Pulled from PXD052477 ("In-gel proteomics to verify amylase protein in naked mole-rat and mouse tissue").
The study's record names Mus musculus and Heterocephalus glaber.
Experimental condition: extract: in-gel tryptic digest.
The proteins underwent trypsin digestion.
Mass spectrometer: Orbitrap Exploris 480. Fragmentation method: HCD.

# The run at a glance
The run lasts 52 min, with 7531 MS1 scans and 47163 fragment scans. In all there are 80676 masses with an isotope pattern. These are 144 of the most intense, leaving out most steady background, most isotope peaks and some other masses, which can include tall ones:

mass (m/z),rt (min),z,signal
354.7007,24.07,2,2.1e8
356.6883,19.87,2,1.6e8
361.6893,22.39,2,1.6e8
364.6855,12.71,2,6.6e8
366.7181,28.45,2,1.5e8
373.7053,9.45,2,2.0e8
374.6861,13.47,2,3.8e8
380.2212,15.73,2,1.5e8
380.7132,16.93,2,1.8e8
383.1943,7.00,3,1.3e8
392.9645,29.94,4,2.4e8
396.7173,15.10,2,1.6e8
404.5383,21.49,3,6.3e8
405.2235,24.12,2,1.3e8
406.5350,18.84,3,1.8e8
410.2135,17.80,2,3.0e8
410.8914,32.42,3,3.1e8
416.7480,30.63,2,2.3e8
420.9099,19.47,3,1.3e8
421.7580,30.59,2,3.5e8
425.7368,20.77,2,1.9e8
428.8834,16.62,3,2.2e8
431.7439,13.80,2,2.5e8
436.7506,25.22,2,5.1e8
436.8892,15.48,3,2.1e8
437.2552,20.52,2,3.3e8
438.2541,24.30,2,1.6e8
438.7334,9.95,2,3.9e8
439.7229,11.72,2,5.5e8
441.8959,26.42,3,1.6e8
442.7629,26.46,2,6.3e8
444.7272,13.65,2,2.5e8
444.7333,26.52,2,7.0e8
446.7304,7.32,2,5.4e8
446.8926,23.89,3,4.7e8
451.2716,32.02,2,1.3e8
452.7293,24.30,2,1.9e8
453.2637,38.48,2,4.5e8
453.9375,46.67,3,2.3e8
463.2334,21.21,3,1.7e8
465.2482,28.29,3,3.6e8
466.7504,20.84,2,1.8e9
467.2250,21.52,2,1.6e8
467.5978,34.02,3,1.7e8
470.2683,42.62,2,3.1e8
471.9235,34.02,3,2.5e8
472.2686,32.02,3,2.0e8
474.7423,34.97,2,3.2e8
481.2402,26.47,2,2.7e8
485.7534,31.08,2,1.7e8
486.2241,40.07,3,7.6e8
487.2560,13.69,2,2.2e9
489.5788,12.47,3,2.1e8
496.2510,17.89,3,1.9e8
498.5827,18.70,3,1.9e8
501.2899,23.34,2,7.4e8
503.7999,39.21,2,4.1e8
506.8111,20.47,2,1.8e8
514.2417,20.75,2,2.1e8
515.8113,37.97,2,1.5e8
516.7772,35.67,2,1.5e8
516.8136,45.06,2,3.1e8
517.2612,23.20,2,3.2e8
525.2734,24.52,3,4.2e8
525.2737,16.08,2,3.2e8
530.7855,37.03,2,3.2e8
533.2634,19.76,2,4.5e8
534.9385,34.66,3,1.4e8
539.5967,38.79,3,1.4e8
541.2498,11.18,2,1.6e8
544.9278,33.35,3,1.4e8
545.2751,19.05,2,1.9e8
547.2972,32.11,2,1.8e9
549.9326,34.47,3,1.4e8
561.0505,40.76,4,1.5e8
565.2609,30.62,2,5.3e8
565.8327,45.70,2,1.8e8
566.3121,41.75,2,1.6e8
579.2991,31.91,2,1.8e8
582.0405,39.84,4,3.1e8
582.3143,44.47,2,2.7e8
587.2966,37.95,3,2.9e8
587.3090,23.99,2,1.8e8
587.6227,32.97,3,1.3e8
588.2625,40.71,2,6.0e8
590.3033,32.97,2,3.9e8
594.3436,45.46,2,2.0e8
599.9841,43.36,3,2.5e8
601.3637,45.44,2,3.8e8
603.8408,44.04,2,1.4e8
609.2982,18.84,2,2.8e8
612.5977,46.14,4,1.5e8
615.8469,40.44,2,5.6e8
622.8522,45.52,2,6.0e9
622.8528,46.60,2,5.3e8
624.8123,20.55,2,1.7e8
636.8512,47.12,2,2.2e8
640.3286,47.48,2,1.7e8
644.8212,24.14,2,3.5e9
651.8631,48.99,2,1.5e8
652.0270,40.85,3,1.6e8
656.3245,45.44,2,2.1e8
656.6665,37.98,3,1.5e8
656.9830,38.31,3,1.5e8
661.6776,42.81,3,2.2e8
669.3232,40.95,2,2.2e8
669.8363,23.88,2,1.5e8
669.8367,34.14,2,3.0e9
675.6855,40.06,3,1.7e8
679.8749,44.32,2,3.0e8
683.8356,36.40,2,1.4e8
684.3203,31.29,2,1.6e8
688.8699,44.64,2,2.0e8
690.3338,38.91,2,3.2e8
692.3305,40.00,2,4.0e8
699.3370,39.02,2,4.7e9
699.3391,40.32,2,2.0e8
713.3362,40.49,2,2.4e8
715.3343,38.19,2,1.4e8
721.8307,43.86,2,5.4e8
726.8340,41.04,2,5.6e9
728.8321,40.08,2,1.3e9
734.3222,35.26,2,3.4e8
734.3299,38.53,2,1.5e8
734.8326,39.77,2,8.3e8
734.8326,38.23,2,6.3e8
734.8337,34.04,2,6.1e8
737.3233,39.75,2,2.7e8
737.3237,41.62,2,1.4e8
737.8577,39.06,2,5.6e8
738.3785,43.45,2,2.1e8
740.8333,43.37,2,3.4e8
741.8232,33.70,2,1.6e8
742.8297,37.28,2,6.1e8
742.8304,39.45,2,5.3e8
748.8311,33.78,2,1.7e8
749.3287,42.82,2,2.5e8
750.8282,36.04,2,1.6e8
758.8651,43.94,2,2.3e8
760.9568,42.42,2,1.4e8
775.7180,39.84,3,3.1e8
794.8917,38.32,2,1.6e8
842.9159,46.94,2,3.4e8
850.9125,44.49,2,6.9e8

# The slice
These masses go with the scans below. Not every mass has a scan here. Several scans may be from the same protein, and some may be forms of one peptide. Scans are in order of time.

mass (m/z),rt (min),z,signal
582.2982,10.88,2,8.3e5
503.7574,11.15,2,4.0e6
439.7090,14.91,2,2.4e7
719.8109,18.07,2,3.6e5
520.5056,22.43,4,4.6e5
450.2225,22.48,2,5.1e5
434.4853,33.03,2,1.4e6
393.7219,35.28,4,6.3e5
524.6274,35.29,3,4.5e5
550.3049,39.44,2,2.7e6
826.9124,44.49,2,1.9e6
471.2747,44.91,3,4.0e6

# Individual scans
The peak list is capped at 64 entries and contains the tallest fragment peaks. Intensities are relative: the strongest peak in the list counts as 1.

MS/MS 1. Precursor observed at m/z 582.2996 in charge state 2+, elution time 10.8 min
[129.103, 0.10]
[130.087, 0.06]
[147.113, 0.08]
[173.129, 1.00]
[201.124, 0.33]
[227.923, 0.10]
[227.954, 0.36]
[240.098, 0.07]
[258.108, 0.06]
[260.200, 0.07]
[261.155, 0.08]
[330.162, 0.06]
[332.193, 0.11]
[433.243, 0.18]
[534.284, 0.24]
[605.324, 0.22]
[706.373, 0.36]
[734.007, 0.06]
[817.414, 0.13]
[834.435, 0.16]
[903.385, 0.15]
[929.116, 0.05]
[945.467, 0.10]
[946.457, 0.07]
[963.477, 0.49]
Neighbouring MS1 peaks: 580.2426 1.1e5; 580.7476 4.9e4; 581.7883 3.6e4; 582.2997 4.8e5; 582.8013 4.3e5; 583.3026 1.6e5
Annotated peaks: 147.113 y1 +K; 261.155 y2 +N; 332.193 y3 +A; 433.243 y4 +T; 534.284 y5 +T; 605.324 y6 +A; 706.373 y7 +T; 834.435 y8 +Q; 963.477 y9 +E; 201.124 b2 +TV; 330.162 b3 +E; 129.103 y1-H2O; 130.087 y1-NH3; 817.414 y8-NH3; 945.467 y9-H2O; 946.457 y9-NH3; 173.129 a2; 240.098 int EQ-H2O; 258.108 int EQ
Best hit: TVEQTATTANK [99%]

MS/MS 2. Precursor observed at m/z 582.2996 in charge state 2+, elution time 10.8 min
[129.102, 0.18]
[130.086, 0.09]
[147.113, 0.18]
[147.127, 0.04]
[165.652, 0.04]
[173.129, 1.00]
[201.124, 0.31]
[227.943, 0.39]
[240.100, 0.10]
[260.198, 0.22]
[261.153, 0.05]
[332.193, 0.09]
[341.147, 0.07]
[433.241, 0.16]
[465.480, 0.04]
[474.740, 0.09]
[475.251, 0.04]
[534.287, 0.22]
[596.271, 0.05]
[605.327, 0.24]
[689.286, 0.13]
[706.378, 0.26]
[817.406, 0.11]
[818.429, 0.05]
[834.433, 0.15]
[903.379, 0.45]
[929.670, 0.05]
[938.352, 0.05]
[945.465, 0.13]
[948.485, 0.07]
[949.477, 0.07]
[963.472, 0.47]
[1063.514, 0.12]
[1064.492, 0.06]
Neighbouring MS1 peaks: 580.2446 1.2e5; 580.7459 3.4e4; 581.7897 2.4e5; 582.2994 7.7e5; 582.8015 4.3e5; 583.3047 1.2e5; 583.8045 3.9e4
The same precursor as scan 1 and at about the same time. The peaks in common include scan 1's y2, y3, y4, y5, y6, y7, y8 and y9.
Annotated peaks: 147.113 y1 +K; 261.153 y2 +N; 332.193 y3 +A; 433.241 y4 +T; 534.287 y5 +T; 605.327 y6 +A; 706.378 y7 +T; 834.433 y8 +Q; 963.472 y9 +E; 201.124 b2 +TV; 129.102 y1-H2O; 130.086 y1-NH3; 817.406 y8-NH3; 945.465 y9-H2O; 173.129 a2
Best hit: TVEQTATTANK [99%]

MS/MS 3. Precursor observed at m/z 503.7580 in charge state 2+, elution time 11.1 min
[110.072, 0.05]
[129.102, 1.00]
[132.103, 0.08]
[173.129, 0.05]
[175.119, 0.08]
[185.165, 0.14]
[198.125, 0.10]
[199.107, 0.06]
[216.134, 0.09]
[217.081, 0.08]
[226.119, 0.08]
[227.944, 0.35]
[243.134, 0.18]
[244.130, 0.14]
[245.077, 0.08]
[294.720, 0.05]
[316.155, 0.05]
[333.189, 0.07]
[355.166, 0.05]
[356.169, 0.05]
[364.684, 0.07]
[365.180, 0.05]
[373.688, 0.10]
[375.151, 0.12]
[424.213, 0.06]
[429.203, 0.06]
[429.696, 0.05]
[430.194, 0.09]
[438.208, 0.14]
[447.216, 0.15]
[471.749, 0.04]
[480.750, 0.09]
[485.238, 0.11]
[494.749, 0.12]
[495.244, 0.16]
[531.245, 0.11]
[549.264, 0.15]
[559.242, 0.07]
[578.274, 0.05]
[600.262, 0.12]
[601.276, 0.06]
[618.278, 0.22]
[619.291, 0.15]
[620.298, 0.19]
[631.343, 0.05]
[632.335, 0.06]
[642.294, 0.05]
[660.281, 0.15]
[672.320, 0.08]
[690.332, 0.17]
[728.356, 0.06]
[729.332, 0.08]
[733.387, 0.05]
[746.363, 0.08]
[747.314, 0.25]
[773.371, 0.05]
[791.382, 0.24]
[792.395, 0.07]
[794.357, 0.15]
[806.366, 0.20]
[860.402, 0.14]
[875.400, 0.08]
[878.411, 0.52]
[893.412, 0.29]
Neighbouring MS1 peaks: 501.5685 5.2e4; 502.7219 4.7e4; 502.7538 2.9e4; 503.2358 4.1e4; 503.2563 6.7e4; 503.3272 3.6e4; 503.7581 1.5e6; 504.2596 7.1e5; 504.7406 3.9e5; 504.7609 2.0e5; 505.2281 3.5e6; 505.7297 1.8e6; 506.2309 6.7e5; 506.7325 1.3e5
Annotated peaks: 132.103 y1 +L; 619.291 y5; 690.332 y6 +A; 791.382 y7 +T; 878.411 y8 +S; 216.134 b2 +KS; 631.343 b6; 746.363 b7 +D; 373.688 b7^2; 875.400 b8 +E; 438.208 b8^2; 243.134 y2-H2O; 601.276 y5-H2O; 672.320 y6-H2O; 773.371 y7-H2O; 860.402 y8-H2O; 198.125 b2-H2O; 199.107 b2-NH3; 485.238 b5-H2O; 728.356 b7-H2O; 729.332 b7-NH3; 364.684 b7-H2O^2; 365.180 b7-NH3^2; 429.203 b8-H2O^2; 429.696 b8-NH3^2; 494.749 p-H2O^2; 495.244 p-NH3^2; 375.151 int STAD; 430.194 int ADKD
Best hit: KSTADKDEL [99%]

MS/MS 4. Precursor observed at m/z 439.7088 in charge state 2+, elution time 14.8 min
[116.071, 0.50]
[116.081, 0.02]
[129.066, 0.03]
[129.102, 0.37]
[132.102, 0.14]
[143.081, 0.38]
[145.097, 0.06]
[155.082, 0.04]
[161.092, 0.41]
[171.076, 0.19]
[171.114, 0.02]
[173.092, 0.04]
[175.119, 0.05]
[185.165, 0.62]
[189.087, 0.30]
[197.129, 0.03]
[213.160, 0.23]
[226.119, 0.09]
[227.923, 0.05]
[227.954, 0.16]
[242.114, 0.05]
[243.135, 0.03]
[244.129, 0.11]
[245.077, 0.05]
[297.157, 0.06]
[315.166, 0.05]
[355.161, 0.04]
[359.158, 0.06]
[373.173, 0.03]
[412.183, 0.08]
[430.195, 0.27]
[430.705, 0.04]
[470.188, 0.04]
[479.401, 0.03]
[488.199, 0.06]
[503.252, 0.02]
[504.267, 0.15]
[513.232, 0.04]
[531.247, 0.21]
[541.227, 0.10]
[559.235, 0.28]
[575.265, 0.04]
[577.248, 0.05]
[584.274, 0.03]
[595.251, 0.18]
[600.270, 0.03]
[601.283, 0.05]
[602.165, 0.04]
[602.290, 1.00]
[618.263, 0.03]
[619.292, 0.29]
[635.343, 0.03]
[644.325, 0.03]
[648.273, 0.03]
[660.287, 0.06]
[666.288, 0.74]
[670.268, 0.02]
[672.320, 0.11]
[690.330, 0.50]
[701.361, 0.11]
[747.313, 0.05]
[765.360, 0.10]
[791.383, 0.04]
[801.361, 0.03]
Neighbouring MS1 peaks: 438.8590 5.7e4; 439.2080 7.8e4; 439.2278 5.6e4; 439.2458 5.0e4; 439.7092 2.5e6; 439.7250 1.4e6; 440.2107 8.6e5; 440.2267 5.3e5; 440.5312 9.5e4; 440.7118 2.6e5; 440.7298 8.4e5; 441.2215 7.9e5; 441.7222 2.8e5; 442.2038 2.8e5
Relative to scan 3, the neutral mass is about 128.10 Da lighter. The peaks in common include that scan's y1, y5, y6 and y7. Shifted by that mass: that scan's b6 to 503.252 (b5 here), b8 to 747.313 (b7 here).
Annotated peaks: 132.102 y1 +L; 504.267 y4 +KDE; 619.292 y5 +D; 690.330 y6 +A; 791.383 y7 +T; 189.087 b2 +ST; 503.252 b5 +ADK; 747.313 b7 +DE; 243.135 y2-H2O; 601.283 y5-H2O; 672.320 y6-H2O; 171.076 b2-H2O; 242.114 b3-H2O; 600.270 b6-H2O; 161.092 a2; 430.705 p-H2O^2; 315.166 int ADK; 355.161 int KDE-H2O; 359.158 int DKD; 373.173 int KDE; 430.195 int ADKD; 488.199 int DKDE
Best hit: STADKDEL [99%]

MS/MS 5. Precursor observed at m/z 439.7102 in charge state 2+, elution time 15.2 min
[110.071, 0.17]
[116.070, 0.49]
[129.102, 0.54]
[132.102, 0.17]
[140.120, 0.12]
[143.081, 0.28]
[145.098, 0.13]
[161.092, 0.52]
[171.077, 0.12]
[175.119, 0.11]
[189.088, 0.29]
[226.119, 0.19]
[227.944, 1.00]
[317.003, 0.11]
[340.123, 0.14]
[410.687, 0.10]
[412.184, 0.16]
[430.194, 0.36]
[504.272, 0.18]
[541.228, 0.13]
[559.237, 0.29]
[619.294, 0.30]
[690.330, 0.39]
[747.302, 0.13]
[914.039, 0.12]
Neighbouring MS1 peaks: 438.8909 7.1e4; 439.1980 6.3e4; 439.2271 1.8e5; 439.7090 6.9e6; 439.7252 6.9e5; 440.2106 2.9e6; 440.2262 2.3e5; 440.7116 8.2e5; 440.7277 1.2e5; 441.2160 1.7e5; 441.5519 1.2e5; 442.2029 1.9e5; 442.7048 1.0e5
The same precursor as scan 4 and at about the same time. Recurring here: that scan's b2, b7, y1, y4, y5 and y6.
Annotated peaks: 132.102 y1 +L; 504.272 y4 +KDE; 619.294 y5 +D; 690.330 y6 +A; 189.088 b2 +ST; 747.302 b7; 171.077 b2-H2O; 161.092 a2; 430.194 int ADKD
Best hit: STADKDEL [98%]

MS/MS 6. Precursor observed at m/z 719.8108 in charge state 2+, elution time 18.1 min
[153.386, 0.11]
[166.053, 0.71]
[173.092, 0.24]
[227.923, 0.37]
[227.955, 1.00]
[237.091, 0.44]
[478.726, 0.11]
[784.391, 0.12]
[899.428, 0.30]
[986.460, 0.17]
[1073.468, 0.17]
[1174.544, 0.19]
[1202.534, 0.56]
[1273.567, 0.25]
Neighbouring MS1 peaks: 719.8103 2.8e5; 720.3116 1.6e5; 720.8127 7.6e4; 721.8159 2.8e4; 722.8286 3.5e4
Annotated peaks: 166.053 y1 +M(ox); 237.091 y2 +A; 784.391 b7; 899.428 b8 +D; 986.460 b9 +S; 1073.468 b10 +S; 1202.534 b11 +E; 1273.567 b12 +A; 173.092 y2-CH4SO
Best hit: ILGRNDDDSSEAM(ox) [99%]

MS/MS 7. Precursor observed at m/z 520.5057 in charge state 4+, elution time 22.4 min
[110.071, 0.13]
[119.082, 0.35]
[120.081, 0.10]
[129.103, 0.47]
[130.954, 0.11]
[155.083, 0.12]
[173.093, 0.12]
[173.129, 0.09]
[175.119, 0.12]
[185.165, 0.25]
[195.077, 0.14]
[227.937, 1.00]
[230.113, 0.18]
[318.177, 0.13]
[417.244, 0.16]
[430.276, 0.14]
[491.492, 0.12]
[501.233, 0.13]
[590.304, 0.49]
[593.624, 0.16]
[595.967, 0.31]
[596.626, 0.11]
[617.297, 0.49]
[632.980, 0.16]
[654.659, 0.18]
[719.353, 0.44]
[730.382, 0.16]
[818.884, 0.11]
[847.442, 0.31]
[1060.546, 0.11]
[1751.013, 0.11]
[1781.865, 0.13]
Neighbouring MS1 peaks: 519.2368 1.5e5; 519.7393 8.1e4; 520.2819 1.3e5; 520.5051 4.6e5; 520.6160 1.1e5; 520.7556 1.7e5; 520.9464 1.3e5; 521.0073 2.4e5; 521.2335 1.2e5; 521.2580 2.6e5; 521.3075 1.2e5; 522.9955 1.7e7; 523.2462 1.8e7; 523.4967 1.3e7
Annotated peaks: 175.119 y1 +R; 430.276 y4 +AAI; 590.304 y5 +C(cam); 719.353 y6 +E; 847.442 y7 +K; 593.624 y14^3; 617.297 y15^3 +A; 230.113 b2 +TQ
Best hit: TQAEEREM(ox)IQKEC(cam)AAIR [90%]

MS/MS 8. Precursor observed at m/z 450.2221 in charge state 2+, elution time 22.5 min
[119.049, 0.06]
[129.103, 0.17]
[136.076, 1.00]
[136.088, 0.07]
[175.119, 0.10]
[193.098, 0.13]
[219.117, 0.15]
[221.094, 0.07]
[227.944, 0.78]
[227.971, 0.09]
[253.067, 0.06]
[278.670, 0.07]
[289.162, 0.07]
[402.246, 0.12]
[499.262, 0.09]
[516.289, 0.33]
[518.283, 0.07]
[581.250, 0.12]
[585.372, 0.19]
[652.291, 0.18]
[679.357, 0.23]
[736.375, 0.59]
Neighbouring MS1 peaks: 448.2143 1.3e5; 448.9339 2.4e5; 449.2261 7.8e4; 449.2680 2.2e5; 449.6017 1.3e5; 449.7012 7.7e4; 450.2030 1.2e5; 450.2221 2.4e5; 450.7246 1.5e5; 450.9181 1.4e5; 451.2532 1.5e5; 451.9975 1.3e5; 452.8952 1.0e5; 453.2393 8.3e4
Annotated peaks: 175.119 y1 +R; 289.162 y2 +N; 402.246 y3 +I; 516.289 y4 +N; 679.357 y5 +Y; 736.375 y6 +G; 221.094 b2 +YG; 499.262 y4-NH3; 193.098 a2; 136.076 immonium Y
Best hit: YGYNINR [99%]

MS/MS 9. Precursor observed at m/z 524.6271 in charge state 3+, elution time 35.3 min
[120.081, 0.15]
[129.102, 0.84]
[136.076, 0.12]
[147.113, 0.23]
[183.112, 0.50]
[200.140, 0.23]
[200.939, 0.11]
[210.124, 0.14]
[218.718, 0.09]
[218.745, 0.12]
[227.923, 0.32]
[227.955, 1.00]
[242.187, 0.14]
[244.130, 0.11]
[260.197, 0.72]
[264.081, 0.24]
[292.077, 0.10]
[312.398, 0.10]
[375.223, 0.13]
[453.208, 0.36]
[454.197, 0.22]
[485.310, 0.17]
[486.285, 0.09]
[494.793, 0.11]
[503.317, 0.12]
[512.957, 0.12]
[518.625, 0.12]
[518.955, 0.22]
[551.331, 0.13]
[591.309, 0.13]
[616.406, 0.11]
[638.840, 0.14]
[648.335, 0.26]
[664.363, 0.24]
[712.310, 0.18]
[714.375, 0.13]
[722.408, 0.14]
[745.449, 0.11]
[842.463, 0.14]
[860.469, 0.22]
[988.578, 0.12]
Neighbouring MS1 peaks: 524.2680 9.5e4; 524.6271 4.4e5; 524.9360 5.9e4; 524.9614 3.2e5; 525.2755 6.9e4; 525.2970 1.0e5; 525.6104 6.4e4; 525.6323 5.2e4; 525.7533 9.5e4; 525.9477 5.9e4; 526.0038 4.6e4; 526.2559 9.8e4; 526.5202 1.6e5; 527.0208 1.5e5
Annotated peaks: 147.113 y1 +K; 260.197 y2 +L; 375.223 y3 +D; 503.317 y4 +K; 616.406 y5 +I; 745.449 y6 +E; 860.469 y7 +D; 988.578 y8 +K; 494.793 y8^2; 551.331 y9^2 +L; 722.408 y12^2 +VQD; 129.102 y1-H2O; 242.187 y2-H2O; 485.310 y4-H2O; 486.285 y4-NH3; 842.463 y7-H2O; 664.363 y11-NH3^2; 210.124 b2-H2O; 453.208 b4-H2O; 454.197 b4-NH3; 648.335 b11-NH3^2; 200.140 a2; 518.625 p-H2O^3; 518.955 p-NH3^3; 244.130 int KD
Best hit: QVQDLKDEIKDLK [99%]

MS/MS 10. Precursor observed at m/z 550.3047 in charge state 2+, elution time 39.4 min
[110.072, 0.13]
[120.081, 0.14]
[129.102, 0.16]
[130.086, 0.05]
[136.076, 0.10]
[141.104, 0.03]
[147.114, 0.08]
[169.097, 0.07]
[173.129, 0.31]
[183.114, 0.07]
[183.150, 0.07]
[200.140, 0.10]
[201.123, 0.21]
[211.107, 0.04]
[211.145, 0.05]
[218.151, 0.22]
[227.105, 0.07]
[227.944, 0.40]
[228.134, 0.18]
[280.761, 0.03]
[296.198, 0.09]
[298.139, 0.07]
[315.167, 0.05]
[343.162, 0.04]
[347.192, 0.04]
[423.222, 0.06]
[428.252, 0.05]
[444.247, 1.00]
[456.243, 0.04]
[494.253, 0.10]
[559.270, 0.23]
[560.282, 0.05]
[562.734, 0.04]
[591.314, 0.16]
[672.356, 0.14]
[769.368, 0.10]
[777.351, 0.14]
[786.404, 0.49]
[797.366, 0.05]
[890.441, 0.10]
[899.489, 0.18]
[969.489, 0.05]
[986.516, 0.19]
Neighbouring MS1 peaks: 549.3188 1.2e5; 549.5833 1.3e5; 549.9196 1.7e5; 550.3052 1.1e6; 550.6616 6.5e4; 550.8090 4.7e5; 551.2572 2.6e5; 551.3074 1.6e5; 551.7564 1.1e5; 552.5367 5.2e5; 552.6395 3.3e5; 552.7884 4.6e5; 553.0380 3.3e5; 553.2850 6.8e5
Annotated peaks: 147.114 y1 +K; 218.151 y2 +A; 347.192 y3 +E; 444.247 y4 +P; 559.270 y5 +D; 672.356 y6 +I; 786.404 y7 +N; 899.489 y8 +L; 986.516 y9 +S; 201.123 b2 +LS; 428.252 b4 +LN; 129.102 y1-H2O; 130.086 y1-NH3; 200.140 y2-H2O; 769.368 y7-NH3; 969.489 y9-NH3; 183.114 b2-H2O; 296.198 b3-H2O; 173.129 a2; 227.105 int PE; 228.134 int LN; 298.139 int PEA; 315.167 int SLN; 343.162 int NID
Best hit: LSLNIDPEAK [99%]

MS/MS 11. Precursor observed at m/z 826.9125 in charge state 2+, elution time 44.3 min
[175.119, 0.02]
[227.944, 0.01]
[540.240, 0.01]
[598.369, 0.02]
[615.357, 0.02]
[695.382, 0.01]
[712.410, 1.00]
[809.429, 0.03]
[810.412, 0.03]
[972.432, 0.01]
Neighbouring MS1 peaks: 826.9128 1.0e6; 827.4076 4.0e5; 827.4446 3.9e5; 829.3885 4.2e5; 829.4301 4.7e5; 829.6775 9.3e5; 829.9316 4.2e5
Annotated peaks: -
Best hit: unknown

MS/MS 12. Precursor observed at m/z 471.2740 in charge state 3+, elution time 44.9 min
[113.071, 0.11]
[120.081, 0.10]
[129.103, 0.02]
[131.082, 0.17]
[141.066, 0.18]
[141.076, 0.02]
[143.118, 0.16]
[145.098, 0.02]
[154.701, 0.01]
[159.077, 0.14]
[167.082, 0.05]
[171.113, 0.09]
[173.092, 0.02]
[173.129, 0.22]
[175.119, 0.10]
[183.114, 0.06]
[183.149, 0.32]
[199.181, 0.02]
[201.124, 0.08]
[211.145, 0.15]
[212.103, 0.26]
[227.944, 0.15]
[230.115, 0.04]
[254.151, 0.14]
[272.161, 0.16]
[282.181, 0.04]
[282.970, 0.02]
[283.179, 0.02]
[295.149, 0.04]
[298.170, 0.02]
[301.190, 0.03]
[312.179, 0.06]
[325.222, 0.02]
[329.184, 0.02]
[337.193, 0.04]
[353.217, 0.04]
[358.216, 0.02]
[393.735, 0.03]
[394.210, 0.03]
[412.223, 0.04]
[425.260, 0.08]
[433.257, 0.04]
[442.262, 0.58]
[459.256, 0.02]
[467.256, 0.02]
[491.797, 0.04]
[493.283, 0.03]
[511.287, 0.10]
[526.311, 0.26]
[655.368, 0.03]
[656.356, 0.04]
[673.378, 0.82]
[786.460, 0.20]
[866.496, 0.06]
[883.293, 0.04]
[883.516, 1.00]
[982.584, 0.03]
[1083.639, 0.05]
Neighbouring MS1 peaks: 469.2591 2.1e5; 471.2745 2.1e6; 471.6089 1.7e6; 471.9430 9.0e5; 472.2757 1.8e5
Annotated peaks: 175.119 y1 +R; 312.179 y2 +H; 425.260 y3 +L; 526.311 y4 +T; 673.378 y5 +F; 337.193 y5^2; 786.460 y6 +I; 393.735 y6^2; 883.516 y7 +P; 442.262 y7^2; 982.584 y8 +V; 491.797 y8^2; 1083.639 y9 +T; 159.077 b2 +GT; 230.115 b3 +A; 329.184 b4 +V; 295.149 y2-NH3; 655.368 y5-H2O; 656.356 y5-NH3; 866.496 y7-NH3; 433.257 y7-H2O^2; 141.066 b2-H2O; 212.103 b3-H2O; 412.223 b5-H2O; 511.287 b6-H2O; 131.082 a2; 301.190 a4; 143.118 int AV-CO; 145.098 int TA-CO; 171.113 int AV; 173.092 int TA; 173.129 int VT-CO; 183.114 int VT-H2O; 183.149 int PI-CO; 201.124 int VT; 211.145 int PI; 254.151 int TAV-H2O; 272.161 int TAV; 358.216 int PIF; 120.081 immonium F
Best hit: GTAVTVPIFTLHR [99%]

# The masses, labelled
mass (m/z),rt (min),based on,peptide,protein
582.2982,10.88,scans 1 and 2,TVEQTATTANK,SNRPB2
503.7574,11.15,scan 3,KSTADKDEL,Hsp90b1
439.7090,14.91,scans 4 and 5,STADKDEL,Hsp90b1
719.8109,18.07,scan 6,ILGRNDDDSSEAM(ox),Ap1g1
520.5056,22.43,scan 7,TQAEEREM(ox)IQKEC(cam)AAIR,Ap1g1
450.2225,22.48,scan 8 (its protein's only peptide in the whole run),YGYNINR,Nop16 (rests on one peptide)
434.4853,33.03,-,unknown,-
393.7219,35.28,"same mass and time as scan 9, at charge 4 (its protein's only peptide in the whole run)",QVQDLKDEIKDLK,Plasmalemma vesicle-associated protein (G5B7V8) (rests on one peptide)
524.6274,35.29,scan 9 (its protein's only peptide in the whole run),QVQDLKDEIKDLK,Plasmalemma vesicle-associated protein (G5B7V8) (rests on one peptide)
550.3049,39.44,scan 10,LSLNIDPEAK,Hsp90b1
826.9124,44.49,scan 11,unknown,-
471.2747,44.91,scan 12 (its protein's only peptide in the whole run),GTAVTVPIFTLHR,unspecific monooxygenase (G5B8B0) (rests on one peptide)

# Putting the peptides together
- Scans 3, 4, 5 and 10: 3 peptides of Endoplasmin (Hsp90b1, A0AAX6P723, Heterocephalus glaber). These scans cover residues 745-754 and 797-805 of its 805 residues.
- Scans 6 and 7: 2 peptides of AP-1 complex subunit gamma-1 (Ap1g1, P22892, Mus musculus). These scans cover residues 19-35 and 255-267 of its 822 residues.